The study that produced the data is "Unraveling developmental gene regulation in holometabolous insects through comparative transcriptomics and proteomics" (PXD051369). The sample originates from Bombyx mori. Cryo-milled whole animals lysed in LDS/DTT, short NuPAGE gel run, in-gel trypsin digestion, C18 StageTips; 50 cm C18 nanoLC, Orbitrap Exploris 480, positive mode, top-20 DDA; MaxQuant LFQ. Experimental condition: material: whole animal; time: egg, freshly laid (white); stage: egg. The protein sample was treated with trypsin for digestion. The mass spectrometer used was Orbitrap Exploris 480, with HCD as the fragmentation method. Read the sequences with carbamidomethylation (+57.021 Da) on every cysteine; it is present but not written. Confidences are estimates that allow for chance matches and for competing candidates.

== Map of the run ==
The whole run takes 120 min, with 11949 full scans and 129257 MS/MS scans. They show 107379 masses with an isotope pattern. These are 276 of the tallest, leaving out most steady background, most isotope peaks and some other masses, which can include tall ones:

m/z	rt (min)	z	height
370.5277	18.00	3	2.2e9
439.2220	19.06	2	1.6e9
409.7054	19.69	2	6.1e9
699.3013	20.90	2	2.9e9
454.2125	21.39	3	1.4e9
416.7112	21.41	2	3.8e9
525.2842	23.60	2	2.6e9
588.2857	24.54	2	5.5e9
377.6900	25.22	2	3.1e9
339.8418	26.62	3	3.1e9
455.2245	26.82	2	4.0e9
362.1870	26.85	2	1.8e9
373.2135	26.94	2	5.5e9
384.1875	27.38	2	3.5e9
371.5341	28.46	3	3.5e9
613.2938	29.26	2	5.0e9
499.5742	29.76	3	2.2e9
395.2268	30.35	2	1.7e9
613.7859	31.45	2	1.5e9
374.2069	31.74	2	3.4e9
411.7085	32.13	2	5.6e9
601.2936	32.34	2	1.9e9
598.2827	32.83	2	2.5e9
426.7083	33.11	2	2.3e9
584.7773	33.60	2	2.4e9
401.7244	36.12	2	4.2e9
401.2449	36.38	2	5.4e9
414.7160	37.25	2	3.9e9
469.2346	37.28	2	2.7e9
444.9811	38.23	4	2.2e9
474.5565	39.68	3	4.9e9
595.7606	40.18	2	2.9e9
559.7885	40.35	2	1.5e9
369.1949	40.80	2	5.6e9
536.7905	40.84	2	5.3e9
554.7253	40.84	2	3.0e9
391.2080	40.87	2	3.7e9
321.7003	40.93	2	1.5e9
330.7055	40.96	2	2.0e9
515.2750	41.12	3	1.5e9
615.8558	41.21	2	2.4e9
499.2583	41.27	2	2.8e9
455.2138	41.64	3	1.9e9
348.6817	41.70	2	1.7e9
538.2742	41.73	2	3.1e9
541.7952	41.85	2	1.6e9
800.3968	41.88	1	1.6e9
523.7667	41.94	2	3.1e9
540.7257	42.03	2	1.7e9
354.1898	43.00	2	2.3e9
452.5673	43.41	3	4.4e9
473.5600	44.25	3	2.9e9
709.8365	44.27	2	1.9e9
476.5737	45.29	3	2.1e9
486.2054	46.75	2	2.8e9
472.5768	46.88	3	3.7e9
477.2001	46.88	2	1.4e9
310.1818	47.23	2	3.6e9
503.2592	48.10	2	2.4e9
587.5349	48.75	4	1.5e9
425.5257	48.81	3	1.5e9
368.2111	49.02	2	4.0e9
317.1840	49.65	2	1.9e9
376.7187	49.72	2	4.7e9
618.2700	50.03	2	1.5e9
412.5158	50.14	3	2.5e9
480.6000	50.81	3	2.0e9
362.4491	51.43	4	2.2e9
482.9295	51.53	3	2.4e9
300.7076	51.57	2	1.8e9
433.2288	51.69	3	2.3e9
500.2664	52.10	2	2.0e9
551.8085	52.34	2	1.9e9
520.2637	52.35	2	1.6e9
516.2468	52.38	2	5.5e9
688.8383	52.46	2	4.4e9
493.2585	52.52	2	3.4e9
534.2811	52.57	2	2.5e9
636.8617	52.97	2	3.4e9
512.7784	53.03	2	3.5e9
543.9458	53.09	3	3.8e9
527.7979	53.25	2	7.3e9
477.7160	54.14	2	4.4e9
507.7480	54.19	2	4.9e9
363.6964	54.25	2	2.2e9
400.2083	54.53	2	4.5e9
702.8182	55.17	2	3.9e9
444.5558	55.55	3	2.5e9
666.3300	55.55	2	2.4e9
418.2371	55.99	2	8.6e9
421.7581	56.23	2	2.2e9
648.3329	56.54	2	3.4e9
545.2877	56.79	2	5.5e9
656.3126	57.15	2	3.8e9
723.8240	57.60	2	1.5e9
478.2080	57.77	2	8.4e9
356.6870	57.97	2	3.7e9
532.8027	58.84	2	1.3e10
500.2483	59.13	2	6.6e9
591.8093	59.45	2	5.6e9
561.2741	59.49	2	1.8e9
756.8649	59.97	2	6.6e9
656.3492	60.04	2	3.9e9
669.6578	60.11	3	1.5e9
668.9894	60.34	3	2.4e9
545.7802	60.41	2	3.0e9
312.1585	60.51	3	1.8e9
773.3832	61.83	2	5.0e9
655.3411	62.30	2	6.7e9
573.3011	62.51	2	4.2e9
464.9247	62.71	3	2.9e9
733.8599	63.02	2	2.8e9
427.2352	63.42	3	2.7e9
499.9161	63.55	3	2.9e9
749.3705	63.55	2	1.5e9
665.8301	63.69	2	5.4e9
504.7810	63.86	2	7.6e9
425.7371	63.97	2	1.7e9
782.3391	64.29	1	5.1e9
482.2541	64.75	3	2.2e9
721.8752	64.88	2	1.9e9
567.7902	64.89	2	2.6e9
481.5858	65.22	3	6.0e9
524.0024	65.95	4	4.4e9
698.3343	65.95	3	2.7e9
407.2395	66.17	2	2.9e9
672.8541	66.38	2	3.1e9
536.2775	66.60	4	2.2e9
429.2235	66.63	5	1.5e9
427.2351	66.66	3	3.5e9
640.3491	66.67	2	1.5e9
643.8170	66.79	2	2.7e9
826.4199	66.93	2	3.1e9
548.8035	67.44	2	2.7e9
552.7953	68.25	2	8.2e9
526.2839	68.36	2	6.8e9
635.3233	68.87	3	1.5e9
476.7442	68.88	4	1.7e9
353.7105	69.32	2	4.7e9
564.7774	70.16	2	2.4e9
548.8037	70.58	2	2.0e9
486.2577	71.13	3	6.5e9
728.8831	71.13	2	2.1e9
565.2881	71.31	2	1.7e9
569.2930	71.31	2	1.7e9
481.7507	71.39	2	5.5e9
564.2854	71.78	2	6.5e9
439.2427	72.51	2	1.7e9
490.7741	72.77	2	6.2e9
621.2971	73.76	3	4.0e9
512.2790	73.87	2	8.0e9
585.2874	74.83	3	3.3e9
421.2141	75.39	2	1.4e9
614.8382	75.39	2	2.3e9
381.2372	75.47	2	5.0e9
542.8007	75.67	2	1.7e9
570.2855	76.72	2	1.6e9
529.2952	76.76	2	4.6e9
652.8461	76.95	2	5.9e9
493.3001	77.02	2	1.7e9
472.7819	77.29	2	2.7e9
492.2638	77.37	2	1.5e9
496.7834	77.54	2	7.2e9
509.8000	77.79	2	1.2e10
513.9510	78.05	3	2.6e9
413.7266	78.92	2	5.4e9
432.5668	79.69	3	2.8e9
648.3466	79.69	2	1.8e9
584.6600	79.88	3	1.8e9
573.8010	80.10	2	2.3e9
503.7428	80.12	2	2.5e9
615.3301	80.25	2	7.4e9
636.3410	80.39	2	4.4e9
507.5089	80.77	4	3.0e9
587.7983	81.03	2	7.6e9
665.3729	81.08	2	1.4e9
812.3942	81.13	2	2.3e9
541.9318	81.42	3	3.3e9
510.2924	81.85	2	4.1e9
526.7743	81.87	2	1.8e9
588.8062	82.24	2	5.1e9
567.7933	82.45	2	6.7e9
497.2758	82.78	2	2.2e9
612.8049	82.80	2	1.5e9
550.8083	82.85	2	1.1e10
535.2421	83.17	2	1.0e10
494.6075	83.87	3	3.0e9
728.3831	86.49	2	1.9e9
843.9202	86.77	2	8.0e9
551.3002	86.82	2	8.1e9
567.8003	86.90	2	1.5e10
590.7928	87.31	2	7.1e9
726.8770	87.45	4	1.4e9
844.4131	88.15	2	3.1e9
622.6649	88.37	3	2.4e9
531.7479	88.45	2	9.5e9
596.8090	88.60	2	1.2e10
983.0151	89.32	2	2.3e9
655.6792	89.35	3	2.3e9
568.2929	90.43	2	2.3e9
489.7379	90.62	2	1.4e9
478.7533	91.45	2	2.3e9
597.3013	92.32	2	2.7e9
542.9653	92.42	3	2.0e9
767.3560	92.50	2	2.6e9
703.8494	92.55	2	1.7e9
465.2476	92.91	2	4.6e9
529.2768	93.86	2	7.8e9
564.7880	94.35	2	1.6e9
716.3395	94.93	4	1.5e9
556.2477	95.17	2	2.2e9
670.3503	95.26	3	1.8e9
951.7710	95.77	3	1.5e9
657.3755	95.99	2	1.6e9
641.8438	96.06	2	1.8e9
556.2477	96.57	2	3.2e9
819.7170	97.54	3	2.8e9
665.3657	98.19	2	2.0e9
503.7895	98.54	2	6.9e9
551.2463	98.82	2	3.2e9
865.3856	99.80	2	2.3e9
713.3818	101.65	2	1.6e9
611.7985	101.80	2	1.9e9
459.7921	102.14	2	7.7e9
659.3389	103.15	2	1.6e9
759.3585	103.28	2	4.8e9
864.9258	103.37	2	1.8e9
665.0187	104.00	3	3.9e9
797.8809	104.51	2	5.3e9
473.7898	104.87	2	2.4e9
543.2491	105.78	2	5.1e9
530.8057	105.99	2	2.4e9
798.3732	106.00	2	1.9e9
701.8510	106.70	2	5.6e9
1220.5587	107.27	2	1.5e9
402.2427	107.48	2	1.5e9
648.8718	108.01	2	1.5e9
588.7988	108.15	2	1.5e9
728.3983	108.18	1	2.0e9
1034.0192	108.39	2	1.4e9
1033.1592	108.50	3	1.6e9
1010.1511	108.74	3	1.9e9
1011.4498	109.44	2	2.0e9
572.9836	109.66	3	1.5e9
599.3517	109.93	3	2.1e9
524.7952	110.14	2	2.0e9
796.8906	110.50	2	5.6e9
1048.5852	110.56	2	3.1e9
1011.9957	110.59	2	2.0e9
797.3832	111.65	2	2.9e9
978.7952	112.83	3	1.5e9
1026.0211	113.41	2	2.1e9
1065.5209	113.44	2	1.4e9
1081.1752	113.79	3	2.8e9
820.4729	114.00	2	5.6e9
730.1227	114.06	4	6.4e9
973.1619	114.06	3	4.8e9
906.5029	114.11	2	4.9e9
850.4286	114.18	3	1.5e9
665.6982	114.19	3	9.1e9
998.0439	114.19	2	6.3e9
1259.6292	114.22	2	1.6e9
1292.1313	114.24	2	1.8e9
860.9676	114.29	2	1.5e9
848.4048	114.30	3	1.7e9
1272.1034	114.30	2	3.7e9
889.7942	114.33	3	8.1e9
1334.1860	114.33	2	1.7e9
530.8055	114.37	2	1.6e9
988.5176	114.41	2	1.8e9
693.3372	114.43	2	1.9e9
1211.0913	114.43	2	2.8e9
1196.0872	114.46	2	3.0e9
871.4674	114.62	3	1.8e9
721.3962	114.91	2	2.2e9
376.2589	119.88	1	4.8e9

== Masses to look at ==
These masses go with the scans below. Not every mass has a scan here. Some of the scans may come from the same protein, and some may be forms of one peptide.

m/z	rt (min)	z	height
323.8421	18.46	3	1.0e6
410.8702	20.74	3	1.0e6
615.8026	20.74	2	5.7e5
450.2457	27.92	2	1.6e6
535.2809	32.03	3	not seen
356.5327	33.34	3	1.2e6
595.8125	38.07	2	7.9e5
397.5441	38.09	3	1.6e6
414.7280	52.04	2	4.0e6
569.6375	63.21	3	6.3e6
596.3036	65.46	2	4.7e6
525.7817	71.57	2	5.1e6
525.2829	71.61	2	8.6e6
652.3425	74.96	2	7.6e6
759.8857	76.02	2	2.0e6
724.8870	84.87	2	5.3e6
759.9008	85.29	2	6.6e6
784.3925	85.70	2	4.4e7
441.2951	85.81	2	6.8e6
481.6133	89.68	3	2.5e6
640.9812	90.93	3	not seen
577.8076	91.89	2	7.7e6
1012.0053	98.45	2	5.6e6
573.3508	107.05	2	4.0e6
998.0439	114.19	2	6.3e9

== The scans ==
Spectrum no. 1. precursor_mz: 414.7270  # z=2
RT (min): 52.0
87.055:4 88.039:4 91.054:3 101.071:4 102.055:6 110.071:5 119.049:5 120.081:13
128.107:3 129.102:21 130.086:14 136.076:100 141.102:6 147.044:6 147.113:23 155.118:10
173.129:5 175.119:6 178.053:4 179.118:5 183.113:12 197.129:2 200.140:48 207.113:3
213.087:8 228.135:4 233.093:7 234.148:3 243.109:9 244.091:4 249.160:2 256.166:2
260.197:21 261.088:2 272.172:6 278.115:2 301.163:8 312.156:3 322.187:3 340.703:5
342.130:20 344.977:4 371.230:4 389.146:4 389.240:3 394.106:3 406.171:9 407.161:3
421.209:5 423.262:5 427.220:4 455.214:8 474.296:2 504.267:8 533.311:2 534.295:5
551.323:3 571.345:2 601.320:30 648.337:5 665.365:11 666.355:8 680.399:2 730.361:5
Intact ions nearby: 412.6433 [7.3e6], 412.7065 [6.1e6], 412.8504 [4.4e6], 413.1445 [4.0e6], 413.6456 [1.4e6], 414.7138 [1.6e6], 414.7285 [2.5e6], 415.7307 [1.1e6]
Plausible peptides:
  NLPDELK, 85%
Matched peaks: y1 = 147.113 | y2 = 260.197 | y3 = 389.240 | y4 = 504.267 | y5 = 601.320 | y5²⁺ = 301.163 | b2 = 228.135 | y1-H2O = 129.102 | y1-NH3 = 130.086 | y3-H2O = 371.230 | a1 = 87.055 | a2 = 200.140 | internal-PDE = 342.130 | internal-LPDE = 455.214 | imm D = 88.039 | imm E = 102.055

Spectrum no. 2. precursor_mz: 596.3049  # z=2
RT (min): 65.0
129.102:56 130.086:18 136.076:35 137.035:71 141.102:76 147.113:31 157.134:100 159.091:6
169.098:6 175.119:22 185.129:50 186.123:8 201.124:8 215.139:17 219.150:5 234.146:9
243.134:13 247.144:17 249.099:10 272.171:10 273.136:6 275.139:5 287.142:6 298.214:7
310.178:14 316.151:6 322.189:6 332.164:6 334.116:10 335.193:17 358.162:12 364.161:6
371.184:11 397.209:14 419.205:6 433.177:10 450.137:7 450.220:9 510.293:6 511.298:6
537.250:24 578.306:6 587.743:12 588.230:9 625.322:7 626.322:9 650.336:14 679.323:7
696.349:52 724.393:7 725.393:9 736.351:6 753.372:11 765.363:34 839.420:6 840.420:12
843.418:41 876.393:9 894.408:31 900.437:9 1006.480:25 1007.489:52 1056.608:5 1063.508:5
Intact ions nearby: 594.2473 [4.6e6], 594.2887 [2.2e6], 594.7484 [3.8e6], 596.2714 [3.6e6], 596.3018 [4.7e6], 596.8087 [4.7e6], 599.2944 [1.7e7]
Plausible peptides:
  AILEDISDTSK, 90%
Matched peaks: y1 = 147.113 | y2 = 234.146 | y3 = 335.193 | y4 = 450.220 | y5 = 537.250 | y6 = 650.336 | y7 = 765.363 | y8 = 894.408 | y9 = 1007.489 | b2 = 185.129 | b3 = 298.214 | y1-H2O = 129.102 | y1-NH3 = 130.086 | y8-H2O = 876.393 | b7-H2O = 724.393 | b8-H2O = 839.420 | a2 = 157.134 | internal-DIS = 316.151 | internal-LED = 358.162

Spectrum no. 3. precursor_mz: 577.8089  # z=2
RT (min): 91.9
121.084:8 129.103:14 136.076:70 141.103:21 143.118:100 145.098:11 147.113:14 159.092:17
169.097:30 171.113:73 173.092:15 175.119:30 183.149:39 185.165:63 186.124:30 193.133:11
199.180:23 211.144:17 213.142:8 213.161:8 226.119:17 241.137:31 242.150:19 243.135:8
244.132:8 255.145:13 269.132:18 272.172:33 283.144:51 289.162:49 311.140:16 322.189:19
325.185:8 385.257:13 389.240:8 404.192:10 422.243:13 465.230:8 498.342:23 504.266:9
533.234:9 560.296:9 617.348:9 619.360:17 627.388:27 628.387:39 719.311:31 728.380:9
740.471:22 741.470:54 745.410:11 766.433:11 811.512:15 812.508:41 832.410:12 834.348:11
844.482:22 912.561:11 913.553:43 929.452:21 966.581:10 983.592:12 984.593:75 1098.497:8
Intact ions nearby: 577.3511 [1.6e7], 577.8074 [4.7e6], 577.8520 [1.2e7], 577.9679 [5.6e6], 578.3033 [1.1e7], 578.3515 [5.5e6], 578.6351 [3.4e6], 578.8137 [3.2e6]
Plausible peptides:
  FYVQLDLEK, 90%
Matched peaks: y1 = 147.113 | y3 = 389.240 | y4 = 504.266 | y5 = 617.348 | y6 = 745.410 | y7 = 844.482 | b2 = 311.140 | y1-H2O = 129.103 | y6-NH3 = 728.380 | a2 = 283.144 | imm Y = 136.076
Probable co-eluting peptide: AVATALEIIPR/2 at m/z 577.35, with b2 = 171.113 | y1 = 175.119 | b3 = 242.150 | y2 = 272.172 | y3 = 385.257 | y4 = 498.342 | y5 = 627.388 | y6 = 740.471 | y9 = 983.592

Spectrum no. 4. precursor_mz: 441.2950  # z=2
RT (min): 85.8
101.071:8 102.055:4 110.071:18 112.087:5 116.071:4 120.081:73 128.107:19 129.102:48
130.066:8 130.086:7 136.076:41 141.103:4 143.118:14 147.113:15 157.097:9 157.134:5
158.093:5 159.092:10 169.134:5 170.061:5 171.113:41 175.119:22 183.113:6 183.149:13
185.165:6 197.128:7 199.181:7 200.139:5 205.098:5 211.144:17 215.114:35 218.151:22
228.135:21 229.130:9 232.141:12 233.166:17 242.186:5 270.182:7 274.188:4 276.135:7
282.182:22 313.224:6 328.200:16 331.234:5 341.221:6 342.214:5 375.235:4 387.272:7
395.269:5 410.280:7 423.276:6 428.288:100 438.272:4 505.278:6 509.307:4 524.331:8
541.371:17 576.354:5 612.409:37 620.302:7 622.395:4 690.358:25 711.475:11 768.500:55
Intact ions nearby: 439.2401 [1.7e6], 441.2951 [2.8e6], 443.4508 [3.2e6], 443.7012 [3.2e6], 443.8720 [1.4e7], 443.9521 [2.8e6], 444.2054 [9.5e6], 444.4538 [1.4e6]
Plausible peptides:
  IGVALPLAK, 99%
Matched peaks: y1 = 147.113 | y2 = 218.151 | y3 = 331.234 | y4 = 428.288 | y5 = 541.371 | y6 = 612.409 | y7 = 711.475 | y8 = 768.500 | b2 = 171.113 | b3 = 270.182 | b4 = 341.221 | y1-H2O = 129.102 | y1-NH3 = 130.086 | y2-H2O = 200.139 | y3-H2O = 313.224 | y4-H2O = 410.280 | a2 = 143.118 | a3 = 242.186 | internal-GVA = 228.135 | internal-ALP = 282.182 | internal-ALPL = 395.269

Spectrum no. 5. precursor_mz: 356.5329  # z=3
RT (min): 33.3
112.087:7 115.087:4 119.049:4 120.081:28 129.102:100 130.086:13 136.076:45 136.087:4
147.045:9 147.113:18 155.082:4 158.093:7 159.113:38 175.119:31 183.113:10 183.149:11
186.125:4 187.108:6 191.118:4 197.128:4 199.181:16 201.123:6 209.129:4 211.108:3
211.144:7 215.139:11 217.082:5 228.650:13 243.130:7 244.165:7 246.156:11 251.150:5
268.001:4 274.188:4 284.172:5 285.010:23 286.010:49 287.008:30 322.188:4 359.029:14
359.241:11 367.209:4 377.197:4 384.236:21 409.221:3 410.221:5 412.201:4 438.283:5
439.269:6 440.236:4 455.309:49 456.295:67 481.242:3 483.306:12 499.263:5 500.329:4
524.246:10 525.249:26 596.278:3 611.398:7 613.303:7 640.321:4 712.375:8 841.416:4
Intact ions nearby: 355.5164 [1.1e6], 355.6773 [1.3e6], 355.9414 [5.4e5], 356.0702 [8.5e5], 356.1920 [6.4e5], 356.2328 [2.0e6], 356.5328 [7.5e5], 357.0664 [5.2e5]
Plausible peptides:
  LLEVNSQHK, 90%
Matched peaks: y1 = 147.113 | y2 = 284.172 | y4 = 499.263 | y5 = 613.303 | y6 = 712.375 | y7 = 841.416 | y1-H2O = 129.102 | y1-NH3 = 130.086 | y5-NH3 = 596.278 | a2 = 199.181
Probable co-eluting peptide: RLNVKPIAR/3 at m/z 356.23, with y1 = 175.119 | y2 = 246.156 | y3 = 359.241 | b3 = 384.236 | y4 = 456.295 | b4 = 483.306 | b5 = 611.398

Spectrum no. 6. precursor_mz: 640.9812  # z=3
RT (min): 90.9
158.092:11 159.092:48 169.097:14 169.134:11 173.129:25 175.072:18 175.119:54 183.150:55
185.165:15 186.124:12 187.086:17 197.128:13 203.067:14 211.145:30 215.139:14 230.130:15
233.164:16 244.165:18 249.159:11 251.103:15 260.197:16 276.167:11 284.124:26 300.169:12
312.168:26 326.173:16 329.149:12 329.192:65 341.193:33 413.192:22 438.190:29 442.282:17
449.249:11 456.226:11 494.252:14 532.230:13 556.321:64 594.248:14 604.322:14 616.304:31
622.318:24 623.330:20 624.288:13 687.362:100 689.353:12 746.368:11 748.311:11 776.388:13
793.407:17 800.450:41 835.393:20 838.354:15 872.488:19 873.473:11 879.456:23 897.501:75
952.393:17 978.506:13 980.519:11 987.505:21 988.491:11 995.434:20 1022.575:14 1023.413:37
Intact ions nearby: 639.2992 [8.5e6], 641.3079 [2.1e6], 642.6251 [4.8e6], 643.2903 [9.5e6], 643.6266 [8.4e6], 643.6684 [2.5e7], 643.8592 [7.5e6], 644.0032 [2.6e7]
Plausible peptides:
  FQHYFDNAPLMNIPGR selected as M+1, 99%
Matched peaks: y1 = 175.119 | y3 = 329.192 | y4 = 442.282 | y5 = 556.321 | y6 = 687.362 | y7 = 800.450 | y8 = 897.501 | y8²⁺ = 449.249 | b3 = 413.192 | b6 = 838.354 | b7 = 952.393 | b8 = 1023.413 | y1-NH3 = 158.092 | y3-NH3 = 312.168 | a8 = 995.434 | internal-PLMN = 456.226

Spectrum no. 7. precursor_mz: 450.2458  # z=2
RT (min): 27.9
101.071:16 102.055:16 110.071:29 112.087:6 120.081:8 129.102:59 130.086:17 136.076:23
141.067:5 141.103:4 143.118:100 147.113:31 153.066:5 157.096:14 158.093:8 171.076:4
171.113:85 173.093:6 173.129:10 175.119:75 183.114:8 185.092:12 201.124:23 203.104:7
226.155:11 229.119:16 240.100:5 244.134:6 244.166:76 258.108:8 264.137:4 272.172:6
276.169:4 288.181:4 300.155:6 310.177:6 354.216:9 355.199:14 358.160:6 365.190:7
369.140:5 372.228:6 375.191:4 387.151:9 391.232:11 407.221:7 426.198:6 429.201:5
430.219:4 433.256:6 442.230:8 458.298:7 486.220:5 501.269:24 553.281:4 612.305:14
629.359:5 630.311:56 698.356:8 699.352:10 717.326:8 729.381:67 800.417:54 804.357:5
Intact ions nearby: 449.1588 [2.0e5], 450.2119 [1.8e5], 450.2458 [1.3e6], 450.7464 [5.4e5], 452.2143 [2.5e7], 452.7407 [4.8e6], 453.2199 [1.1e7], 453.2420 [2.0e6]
Plausible peptides:
  VAVEEQPK, 99%
Matched peaks: y1 = 147.113 | y2 = 244.166 | y3 = 372.228 | y4 = 501.269 | y5 = 630.311 | y6 = 729.381 | y6²⁺ = 365.190 | y7 = 800.417 | b2 = 171.113 | y1-H2O = 129.102 | y1-NH3 = 130.086 | y2-H2O = 226.155 | y3-H2O = 354.216 | y3-NH3 = 355.199 | y5-H2O = 612.305 | a2 = 143.118 | internal-VE-CO = 201.124 | internal-VE = 229.119 | internal-EQ-H2O = 240.100 | internal-EQ = 258.108 | internal-AVE = 300.155 | internal-VEE = 358.160 | internal-EEQ-H2O = 369.140 | internal-EEQ = 387.151 | internal-AVEE = 429.201 | internal-VEEQ = 486.220 | imm Q = 101.071 | imm E = 102.055

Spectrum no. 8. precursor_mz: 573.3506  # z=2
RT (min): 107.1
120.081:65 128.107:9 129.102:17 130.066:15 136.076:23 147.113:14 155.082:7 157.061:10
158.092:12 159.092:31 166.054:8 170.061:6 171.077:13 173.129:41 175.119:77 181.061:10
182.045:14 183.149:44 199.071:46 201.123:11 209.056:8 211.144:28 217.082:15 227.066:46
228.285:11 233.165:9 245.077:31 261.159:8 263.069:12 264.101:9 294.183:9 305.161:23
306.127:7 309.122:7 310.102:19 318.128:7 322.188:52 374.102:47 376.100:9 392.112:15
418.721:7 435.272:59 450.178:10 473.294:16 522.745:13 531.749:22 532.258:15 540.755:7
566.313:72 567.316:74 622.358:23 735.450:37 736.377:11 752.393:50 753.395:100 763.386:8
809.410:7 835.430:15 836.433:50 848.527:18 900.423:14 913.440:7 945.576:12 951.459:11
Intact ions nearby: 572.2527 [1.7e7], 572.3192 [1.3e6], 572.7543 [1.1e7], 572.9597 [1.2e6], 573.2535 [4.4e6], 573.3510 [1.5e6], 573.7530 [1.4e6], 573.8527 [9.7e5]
Plausible peptides:
  SLPLISIQFK, 99%
Matched peaks: y1 = 147.113 | y2 = 294.183 | y5 = 622.358 | y6 = 735.450 | y7 = 848.527 | y8 = 945.576 | y8²⁺ = 473.294 | b2 = 201.123 | y1-H2O = 129.102 | a2 = 173.129 | imm F = 120.081

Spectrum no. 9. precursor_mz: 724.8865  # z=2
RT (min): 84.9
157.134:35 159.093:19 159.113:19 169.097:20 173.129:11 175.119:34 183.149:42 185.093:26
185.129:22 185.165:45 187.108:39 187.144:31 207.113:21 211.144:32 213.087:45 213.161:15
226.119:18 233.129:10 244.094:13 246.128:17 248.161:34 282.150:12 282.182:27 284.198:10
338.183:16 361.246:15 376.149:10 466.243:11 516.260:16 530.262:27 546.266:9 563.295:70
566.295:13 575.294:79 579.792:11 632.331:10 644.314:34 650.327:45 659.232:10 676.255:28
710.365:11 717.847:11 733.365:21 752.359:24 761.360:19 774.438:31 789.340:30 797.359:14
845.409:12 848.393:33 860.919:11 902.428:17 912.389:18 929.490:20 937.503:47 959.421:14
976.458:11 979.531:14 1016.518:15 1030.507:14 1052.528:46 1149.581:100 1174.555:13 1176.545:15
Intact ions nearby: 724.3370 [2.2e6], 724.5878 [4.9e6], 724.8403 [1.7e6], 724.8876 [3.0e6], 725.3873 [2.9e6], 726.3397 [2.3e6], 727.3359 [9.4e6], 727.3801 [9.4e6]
Plausible peptides:
  VSLPDYGNEIITK, 99%
Matched peaks: y2 = 248.161 | y3 = 361.246 | y7 = 774.438 | y8 = 937.503 | y9 = 1052.528 | y10 = 1149.581 | y10²⁺ = 575.294 | b2 = 187.108 | y10-H2O²⁺ = 566.295 | b2-H2O = 169.097 | b3-H2O = 282.182 | a2 = 159.113 | internal-PDY = 376.149 | internal-PDYGNE = 676.255
Probable co-eluting peptide: AIVM(+15.99)AHAPDHVEFSVSFQDM(+15.99)SPQYR/4 at m/z 724.34, with y1 = 175.119 | b2 = 185.129 | b3 = 284.198 | y2 = 338.183 | y3 = 466.243 | y4 = 563.295 | y5 = 650.327 | b7 = 710.365 | y6 = 797.359 | y7 = 912.389

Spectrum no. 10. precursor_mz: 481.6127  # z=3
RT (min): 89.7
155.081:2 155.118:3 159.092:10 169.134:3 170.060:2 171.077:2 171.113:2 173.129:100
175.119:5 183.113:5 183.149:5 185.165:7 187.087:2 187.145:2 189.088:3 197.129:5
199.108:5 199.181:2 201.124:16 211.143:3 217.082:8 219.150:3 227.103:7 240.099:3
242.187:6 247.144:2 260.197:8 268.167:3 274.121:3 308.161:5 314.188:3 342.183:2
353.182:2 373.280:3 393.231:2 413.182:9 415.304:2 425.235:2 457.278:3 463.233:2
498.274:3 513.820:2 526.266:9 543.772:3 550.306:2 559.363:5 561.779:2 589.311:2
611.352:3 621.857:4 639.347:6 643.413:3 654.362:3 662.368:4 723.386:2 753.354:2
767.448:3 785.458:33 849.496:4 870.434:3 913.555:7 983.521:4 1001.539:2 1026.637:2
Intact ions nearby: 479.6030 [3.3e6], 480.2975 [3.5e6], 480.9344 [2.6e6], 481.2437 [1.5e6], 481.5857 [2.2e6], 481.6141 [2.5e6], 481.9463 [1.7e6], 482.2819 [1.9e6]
Plausible peptides:
  TVTDIKPEWLLK, 99%
Matched peaks: y2 = 260.197 | y3 = 373.280 | y3²⁺ = 187.145 | y4 = 559.363 | y6 = 785.458 | y6²⁺ = 393.231 | y7 = 913.555 | y7²⁺ = 457.278 | y8 = 1026.637 | y8²⁺ = 513.820 | y10²⁺ = 621.857 | b2 = 201.124 | y2-H2O = 242.187 | y6-H2O = 767.448 | b2-H2O = 183.113 | a2 = 173.129 | internal-TD-CO = 189.088 | internal-PE-CO = 199.108 | internal-TD = 217.082 | internal-PE = 227.103 | internal-PEW = 413.182 | internal-PEWL = 526.266 | internal-PEWLL = 639.347 | imm W = 159.092

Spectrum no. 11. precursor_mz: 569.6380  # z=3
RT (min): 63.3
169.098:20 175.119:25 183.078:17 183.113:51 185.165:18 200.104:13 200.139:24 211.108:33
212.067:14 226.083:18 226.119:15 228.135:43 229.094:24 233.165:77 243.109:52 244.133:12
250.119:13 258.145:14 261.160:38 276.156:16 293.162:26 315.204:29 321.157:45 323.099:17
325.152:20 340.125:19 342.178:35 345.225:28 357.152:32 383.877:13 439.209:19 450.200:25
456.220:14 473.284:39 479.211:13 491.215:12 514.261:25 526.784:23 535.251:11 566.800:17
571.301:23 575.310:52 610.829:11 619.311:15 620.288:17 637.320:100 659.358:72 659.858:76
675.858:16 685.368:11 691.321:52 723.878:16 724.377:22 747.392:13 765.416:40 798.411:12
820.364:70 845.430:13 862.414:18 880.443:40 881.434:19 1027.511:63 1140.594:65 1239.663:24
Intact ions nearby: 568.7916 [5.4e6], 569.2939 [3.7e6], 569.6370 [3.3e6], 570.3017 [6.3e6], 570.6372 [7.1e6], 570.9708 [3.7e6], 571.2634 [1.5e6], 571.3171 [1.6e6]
Plausible peptides:
  IFEPAPPNRPN(+0.98)GAIGR, 95%
Matched peaks: y1 = 175.119 | y3 = 345.225 | y5 = 473.284 | y7 = 685.368 | y10²⁺ = 526.784 | y11²⁺ = 575.310 | y12²⁺ = 610.829 | y13²⁺ = 659.358 | y14²⁺ = 723.878 | b2 = 261.160 | y11-NH3²⁺ = 566.800 | b12-H2O²⁺ = 637.320 | a2 = 233.165 | y13²⁺+i = 659.858 | y14²⁺+i = 724.377

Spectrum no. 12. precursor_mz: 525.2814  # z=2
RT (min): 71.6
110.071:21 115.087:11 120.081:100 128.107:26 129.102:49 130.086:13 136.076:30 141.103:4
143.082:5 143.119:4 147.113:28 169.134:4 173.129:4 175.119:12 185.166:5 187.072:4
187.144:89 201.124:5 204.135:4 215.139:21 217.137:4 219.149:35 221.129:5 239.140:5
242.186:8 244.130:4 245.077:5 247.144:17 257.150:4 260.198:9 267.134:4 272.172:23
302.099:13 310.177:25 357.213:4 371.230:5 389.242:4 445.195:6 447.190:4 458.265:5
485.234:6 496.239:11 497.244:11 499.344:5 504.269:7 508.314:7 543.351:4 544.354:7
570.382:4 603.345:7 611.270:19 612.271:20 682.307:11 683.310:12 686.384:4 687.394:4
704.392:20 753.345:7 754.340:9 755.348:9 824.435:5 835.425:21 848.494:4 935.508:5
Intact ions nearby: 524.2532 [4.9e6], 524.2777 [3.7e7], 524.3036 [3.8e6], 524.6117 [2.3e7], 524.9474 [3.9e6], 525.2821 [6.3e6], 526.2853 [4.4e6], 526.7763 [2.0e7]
Plausible peptides:
  TLMTVDELK, 99%
Matched peaks: y1 = 147.113 | y2 = 260.198 | y3 = 389.242 | y4 = 504.269 | y5 = 603.345 | y6 = 704.392 | y7 = 835.425 | b2 = 215.139 | y1-H2O = 129.102 | y1-NH3 = 130.086 | y2-H2O = 242.186 | y3-H2O = 371.230 | y6-H2O = 686.384 | a2 = 187.144 | internal-TVDE = 445.195 | internal-MTVD = 447.190

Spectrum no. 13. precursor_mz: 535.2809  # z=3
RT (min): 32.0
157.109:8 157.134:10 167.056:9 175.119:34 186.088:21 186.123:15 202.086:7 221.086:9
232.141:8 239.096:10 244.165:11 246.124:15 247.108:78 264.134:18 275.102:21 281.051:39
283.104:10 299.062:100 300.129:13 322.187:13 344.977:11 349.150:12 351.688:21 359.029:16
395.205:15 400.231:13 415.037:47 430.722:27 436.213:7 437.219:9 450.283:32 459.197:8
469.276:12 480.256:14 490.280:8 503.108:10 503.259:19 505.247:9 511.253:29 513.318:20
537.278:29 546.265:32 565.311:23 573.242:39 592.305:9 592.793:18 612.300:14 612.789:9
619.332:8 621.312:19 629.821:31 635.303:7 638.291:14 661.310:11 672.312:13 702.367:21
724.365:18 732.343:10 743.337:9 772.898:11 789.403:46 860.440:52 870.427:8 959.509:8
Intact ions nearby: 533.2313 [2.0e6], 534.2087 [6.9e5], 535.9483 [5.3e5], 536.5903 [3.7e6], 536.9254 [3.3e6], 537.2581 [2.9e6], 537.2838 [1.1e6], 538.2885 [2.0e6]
Plausible peptides:
  RPPREPNEDLPQR, 90%
Matched peaks: y1 = 175.119 | y3 = 400.231 | y4 = 513.318 | y7²⁺ = 436.213 | y12²⁺ = 724.365 | b9²⁺ = 546.265 | y1-H2O = 157.109 | b4-NH3 = 490.280 | b5-NH3 = 619.332

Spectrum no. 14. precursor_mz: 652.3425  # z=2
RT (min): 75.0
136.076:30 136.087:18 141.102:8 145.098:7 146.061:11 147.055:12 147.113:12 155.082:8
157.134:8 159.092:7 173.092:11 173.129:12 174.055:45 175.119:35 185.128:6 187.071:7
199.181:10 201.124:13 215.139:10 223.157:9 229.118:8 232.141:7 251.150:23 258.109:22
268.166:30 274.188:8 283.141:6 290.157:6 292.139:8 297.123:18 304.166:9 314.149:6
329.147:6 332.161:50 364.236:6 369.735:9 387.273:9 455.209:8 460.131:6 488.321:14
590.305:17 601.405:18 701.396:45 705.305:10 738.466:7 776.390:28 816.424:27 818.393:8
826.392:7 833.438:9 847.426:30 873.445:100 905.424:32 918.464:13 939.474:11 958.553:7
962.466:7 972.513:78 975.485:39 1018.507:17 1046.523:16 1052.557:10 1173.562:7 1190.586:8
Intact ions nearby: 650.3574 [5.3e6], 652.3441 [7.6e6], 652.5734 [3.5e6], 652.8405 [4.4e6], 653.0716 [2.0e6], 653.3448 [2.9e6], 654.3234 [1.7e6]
Plausible peptides:
  ATILSIDDNDVK, 90%
Matched peaks: y1 = 147.113 | y6 = 705.305 | y7 = 818.393 | y8 = 905.424 | y9 = 1018.507 | b2 = 173.092 | b2-H2O = 155.082 | b3-H2O = 268.166 | a2 = 145.098

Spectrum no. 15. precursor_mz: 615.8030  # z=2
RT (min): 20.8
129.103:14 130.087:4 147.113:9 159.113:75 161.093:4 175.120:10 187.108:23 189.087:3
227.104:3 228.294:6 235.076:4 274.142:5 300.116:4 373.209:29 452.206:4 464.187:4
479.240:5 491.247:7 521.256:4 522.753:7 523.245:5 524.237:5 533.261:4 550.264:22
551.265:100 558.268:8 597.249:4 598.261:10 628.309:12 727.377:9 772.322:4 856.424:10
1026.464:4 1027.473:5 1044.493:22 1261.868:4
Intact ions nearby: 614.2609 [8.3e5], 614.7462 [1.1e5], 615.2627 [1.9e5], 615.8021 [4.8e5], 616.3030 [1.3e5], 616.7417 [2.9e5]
Plausible peptides:
  SVSTEVHNTEK, 99%
Matched peaks: y1 = 147.113 | y4 = 491.247 | y5 = 628.309 | y6 = 727.377 | y7 = 856.424 | y8²⁺ = 479.240 | y9 = 1044.493 | y9²⁺ = 522.753 | b2 = 187.108 | b3 = 274.142 | y1-H2O = 129.103 | y1-NH3 = 130.087 | y9-NH3 = 1027.473 | a2 = 159.113 | internal-ST-CO = 161.093 | internal-ST = 189.087

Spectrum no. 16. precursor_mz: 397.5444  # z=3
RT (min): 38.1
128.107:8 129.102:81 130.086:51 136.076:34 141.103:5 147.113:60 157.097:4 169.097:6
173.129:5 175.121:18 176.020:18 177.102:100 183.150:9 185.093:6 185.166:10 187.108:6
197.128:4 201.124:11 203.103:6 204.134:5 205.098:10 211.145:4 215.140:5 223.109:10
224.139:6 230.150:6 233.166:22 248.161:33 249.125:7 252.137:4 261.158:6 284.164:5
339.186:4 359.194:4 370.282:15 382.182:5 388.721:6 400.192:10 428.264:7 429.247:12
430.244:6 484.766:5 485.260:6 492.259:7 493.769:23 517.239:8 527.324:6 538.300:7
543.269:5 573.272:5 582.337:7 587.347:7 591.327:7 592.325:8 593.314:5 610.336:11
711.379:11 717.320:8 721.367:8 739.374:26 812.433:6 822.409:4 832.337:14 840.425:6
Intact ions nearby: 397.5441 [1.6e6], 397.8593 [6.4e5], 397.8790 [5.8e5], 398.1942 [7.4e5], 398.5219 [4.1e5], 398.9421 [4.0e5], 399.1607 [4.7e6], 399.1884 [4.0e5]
Plausible peptides:
  GFENRPLETK, 90%
Matched peaks: y1 = 147.113 | y2 = 248.161 | y5 = 587.347 | y7²⁺ = 429.247 | y8²⁺ = 493.769 | b2 = 205.098 | y1-H2O = 129.102 | y1-NH3 = 130.086 | y2-H2O = 230.150 | y3-H2O = 359.194 | y8-H2O²⁺ = 484.766 | y8-NH3²⁺ = 485.260 | a2 = 177.102 | internal-ENR-H2O = 382.182 | internal-ENR = 400.192

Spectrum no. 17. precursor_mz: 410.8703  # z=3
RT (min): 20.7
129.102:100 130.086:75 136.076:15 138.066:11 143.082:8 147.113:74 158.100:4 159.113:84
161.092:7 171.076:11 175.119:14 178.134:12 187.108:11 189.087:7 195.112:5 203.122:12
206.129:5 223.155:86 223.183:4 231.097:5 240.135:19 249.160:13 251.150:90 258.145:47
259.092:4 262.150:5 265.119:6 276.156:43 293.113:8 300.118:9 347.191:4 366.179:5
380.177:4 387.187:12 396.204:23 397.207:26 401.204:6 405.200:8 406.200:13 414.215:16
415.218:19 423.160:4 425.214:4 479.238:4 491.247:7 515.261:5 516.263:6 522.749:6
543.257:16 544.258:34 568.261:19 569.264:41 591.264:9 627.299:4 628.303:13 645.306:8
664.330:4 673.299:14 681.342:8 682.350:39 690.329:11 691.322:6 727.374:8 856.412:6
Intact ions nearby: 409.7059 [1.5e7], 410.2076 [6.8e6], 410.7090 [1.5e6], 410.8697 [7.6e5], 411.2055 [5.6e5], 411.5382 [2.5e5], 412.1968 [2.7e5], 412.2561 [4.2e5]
Same neutral mass as scan 15, at another charge and at about the same time. Shared peaks include scan 15's b2, y1, y4, y5, y6, y7, y8²⁺ and y9²⁺.
Plausible peptides:
  SVSTEVHNTEK, 99%
Matched peaks: y1 = 147.113 | y2 = 276.156 | y4 = 491.247 | y5 = 628.303 | y6 = 727.374 | y7 = 856.412 | y8²⁺ = 479.238 | y9²⁺ = 522.749 | b2 = 187.108 | y1-H2O = 129.102 | y1-NH3 = 130.086 | y2-H2O = 258.145 | a2 = 159.113 | p-NH3³⁺ = 405.200 | internal-EVH = 366.179

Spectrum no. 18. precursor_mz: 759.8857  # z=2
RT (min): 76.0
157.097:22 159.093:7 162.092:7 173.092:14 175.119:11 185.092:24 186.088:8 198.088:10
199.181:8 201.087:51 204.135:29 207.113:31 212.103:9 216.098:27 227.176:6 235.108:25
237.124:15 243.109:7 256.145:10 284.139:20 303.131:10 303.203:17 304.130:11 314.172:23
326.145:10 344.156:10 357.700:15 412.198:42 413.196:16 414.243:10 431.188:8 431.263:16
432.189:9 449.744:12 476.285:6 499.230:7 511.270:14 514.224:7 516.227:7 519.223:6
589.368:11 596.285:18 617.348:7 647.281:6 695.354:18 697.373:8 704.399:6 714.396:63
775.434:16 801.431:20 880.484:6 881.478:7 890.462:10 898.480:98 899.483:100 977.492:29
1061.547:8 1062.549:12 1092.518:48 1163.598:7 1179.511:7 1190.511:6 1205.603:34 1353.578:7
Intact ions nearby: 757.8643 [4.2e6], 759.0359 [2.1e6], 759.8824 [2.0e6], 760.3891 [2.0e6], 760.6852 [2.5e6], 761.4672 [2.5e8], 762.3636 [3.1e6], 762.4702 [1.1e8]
Plausible peptides:
  AEILDSDADITTVR, 99%
Matched peaks: y1 = 175.119 | y4 = 476.285 | y5 = 589.368 | y6 = 704.399 | y7 = 775.434 | y8 = 890.462 | y9 = 977.492 | y10 = 1092.518 | y11 = 1205.603 | b2 = 201.087 | b3 = 314.172 | a2 = 173.092

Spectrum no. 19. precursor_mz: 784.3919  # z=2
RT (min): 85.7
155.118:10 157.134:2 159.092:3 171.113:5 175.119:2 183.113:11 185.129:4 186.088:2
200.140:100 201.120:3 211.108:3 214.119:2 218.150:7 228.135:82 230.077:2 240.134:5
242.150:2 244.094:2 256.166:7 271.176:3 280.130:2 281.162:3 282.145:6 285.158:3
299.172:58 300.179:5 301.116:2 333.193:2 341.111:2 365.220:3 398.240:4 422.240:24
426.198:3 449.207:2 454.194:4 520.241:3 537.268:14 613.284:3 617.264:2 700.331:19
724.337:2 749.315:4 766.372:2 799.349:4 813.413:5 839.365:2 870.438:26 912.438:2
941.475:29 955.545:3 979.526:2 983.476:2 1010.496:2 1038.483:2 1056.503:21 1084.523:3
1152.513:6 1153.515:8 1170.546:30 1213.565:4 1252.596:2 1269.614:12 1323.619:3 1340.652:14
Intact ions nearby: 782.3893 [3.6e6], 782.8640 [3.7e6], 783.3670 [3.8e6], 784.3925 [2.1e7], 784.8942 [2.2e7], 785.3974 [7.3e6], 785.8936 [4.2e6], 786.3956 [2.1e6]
Plausible peptides:
  AALVETAIADYDSTK, 90%
Matched peaks: y5 = 613.284 | y7 = 799.349 | y8 = 912.438 | y9 = 983.476 | y10 = 1084.523 | y11 = 1213.565 | b3 = 256.166

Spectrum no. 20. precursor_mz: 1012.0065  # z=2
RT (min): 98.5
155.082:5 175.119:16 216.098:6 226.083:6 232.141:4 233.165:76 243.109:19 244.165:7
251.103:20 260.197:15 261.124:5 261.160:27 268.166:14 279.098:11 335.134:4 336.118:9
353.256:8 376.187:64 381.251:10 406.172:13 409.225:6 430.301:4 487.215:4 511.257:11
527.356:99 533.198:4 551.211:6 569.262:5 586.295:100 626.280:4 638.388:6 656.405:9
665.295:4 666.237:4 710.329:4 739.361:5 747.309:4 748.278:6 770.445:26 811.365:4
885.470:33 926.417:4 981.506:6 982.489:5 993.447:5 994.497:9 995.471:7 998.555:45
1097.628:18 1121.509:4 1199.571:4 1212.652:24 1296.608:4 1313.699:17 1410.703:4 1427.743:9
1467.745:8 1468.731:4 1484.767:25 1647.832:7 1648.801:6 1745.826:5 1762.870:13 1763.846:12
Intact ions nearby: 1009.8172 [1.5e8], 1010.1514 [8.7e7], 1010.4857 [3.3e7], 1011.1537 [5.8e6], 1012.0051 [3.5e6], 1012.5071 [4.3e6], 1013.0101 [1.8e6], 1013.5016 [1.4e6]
Plausible peptides:
  FIDYGNTDVLDNEPGLIK, 99%
Matched peaks: y2 = 260.197 | y4 = 430.301 | y5 = 527.356 | y6 = 656.405 | y7 = 770.445 | y8 = 885.470 | y9 = 998.555 | y10 = 1097.628 | y11 = 1212.652 | y12 = 1313.699 | y13 = 1427.743 | y14 = 1484.767 | y15 = 1647.832 | y16 = 1762.870 | b2 = 261.160 | b3 = 376.187 | b7 = 811.365 | y6-H2O = 638.388 | y13-NH3 = 1410.703 | y14-NH3 = 1467.745 | b10-NH3 = 1121.509 | b16-H2O = 1745.826 | a2 = 233.165 | internal-PG = 155.082 | internal-NT = 216.098 | internal-DY-CO = 251.103 | internal-PGL = 268.166 | internal-DY = 279.098 | internal-YGN = 335.134 | internal-DYG = 336.118 | internal-PGLI = 381.251

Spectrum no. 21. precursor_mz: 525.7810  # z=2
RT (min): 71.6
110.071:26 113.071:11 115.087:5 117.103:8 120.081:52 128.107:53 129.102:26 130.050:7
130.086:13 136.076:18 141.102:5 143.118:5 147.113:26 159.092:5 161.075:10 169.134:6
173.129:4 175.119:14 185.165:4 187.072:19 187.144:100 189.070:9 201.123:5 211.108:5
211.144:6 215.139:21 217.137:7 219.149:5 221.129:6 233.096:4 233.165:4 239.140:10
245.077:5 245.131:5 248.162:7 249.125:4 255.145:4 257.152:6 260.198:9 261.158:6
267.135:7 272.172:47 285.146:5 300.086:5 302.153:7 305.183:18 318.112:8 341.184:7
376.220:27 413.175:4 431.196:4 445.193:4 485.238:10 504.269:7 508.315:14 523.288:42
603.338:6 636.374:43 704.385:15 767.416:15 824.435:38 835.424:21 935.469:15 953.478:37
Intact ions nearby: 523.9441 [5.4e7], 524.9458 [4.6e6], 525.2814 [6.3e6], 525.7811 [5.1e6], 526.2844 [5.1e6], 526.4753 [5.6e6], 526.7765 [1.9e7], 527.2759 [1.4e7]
Plausible peptides:
  TLMTVDELK selected as M+1, 95%
Matched peaks: y1 = 147.113 | y2 = 260.198 | y4 = 504.269 | y5 = 603.338 | y6 = 704.385 | y7 = 835.424 | b2 = 215.139 | y1-H2O = 129.102 | y1-NH3 = 130.086 | a2 = 187.144 | internal-TVDE = 445.193

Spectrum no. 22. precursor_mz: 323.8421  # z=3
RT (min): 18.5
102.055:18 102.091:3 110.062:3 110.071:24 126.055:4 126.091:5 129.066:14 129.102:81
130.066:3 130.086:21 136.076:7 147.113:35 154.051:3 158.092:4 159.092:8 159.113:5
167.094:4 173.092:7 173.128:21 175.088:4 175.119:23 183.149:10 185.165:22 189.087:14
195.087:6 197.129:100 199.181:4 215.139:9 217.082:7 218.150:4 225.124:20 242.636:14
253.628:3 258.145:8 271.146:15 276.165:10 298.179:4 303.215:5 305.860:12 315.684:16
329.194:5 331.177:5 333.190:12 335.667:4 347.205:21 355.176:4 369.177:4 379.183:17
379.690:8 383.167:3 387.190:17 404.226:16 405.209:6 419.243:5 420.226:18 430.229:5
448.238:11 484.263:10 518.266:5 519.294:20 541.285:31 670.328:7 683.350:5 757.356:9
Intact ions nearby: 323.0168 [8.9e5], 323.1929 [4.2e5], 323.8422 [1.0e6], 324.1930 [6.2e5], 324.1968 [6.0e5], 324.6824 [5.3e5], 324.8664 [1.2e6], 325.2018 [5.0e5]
Plausible peptides:
  LVSEGHATR, 99%
Matched peaks: y1 = 175.119 | y2 = 276.165 | y3 = 347.205 | y4 = 484.263 | y4²⁺ = 242.636 | y5 = 541.285 | y5²⁺ = 271.146 | y6 = 670.328 | y6²⁺ = 335.667 | y7 = 757.356 | y7²⁺ = 379.183 | y1-NH3 = 158.092 | y3-H2O = 329.194 | a2 = 185.165 | imm E = 102.055 | imm H = 110.071

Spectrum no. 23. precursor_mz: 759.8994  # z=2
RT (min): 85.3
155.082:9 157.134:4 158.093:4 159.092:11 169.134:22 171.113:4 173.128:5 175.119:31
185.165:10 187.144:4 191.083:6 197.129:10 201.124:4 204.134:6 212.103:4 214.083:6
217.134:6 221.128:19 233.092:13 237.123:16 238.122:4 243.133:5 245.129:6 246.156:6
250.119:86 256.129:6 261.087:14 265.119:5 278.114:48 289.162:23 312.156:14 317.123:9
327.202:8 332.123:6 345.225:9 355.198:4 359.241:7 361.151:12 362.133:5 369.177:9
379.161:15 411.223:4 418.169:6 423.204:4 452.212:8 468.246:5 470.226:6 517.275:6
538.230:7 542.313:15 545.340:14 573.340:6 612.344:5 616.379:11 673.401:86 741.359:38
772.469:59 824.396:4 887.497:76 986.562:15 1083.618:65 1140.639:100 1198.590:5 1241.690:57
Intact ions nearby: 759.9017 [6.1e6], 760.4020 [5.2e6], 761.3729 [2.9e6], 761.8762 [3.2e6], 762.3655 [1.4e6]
Plausible peptides:
  NYTGPVDVGASVLAR, 99%
Matched peaks: y1 = 175.119 | y2 = 246.156 | y3 = 359.241 | y5 = 545.340 | y6 = 616.379 | y7 = 673.401 | y8 = 772.469 | y9 = 887.497 | y10 = 986.562 | y11 = 1083.618 | y11²⁺ = 542.313 | y12 = 1140.639 | y13 = 1241.690 | b2 = 278.114 | b3 = 379.161 | y1-NH3 = 158.093 | y13-H2O²⁺ = 612.344 | b2-NH3 = 261.087 | b3-H2O = 361.151 | b3-NH3 = 362.133 | b4-H2O = 418.169 | a2 = 250.119 | internal-GP = 155.082 | internal-PV-CO = 169.134 | internal-PV = 197.129 | internal-YT-CO = 237.123 | internal-TGP = 256.129 | internal-YT = 265.119 | internal-PVD = 312.156 | internal-TGPV = 355.198 | internal-GPVD = 369.177 | internal-PVDV = 411.223 | internal-PVDVG = 468.246

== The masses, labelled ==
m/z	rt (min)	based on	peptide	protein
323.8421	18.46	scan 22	LVSEGHATR	Tudor domain-containing protein (A0A8R2LXM0)
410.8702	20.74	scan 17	SVSTEVHNTEK	Tudor domain-containing protein (A0A8R2LXM0)
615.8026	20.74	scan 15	SVSTEVHNTEK	Tudor domain-containing protein (A0A8R2LXM0)
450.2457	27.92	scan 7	VAVEEQPK	Tudor domain-containing protein (A0A8R2LXM0)
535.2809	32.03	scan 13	RPPREPNEDLPQR	Tudor domain-containing protein (A0A8R2LXM0)
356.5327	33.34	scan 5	LLEVNSQHK	Tudor domain-containing protein (A0A8R2LXM0)
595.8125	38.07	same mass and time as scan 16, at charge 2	GFENRPLETK	Tudor domain-containing protein (A0A8R2LXM0)
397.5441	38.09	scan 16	GFENRPLETK	Tudor domain-containing protein (A0A8R2LXM0)
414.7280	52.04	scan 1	NLPDELK	Tudor domain-containing protein (A0A8R2LXM0)
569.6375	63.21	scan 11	IFEPAPPNRPN(+0.98)GAIGR	RNA helicase (A0A8R2AIF8)
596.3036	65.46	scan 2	AILEDISDTSK	Tudor domain-containing protein (A0A8R2LXM0)
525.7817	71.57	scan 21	TLMTVDELK selected as M+1	Tudor domain-containing protein (A0A8R2LXM0)
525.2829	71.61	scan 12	TLMTVDELK	Tudor domain-containing protein (A0A8R2LXM0)
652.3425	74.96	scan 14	ATILSIDDNDVK	Tudor domain-containing protein (A0A8R2LXM0)
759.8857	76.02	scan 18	AEILDSDADITTVR	Tudor domain-containing protein (A0A8R2LXM0)
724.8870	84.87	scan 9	VSLPDYGNEIITK	Tudor domain-containing protein (A0A8R2LXM0)
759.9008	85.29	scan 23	NYTGPVDVGASVLAR	Tudor domain-containing protein (A0A8R2LXM0)
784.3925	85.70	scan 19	AALVETAIADYDSTK	Tudor domain-containing protein (A0A8R2LXM0)
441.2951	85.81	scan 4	IGVALPLAK	Tudor domain-containing protein (A0A8R2LXM0)
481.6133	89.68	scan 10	TVTDIKPEWLLK	RNA helicase (A0A8R2AIF8)
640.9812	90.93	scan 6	FQHYFDNAPLMNIPGR selected as M+1	RNA helicase (A0A8R2AIF8)
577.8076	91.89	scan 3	FYVQLDLEK	Tudor domain-containing protein (A0A8R2LXM0)
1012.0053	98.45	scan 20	FIDYGNTDVLDNEPGLIK	Tudor domain-containing protein (A0A8R2LXM0)
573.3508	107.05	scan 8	SLPLISIQFK	Tudor domain-containing protein (A0A8R2LXM0)
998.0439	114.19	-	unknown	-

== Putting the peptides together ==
- Scans 1, 2, 3, 4, 5, 7, 8, 9, 12, 13, 14, 15, 16, 17, 18, 19, 20, 21, 22 and 23: 18 peptides of Tudor domain-containing protein (A0A8R2LXM0). These scans cover residues 163-172, 185-193, 323-331, 628-637, 736-748, 1028-1042, 1197-1220, 1246-1256, 1259-1271, 1303-1311, 1435-1446, 1540-1547, 1627-1658, 1731-1739, 1839-1845 and 2355-2365 of its 2370 residues.
- Scans 6, 10 and 11: 3 peptides of RNA helicase (101746103, A0A8R2AIF8). These scans cover residues 237-252, 337-352 and 686-697 of its 733 residues.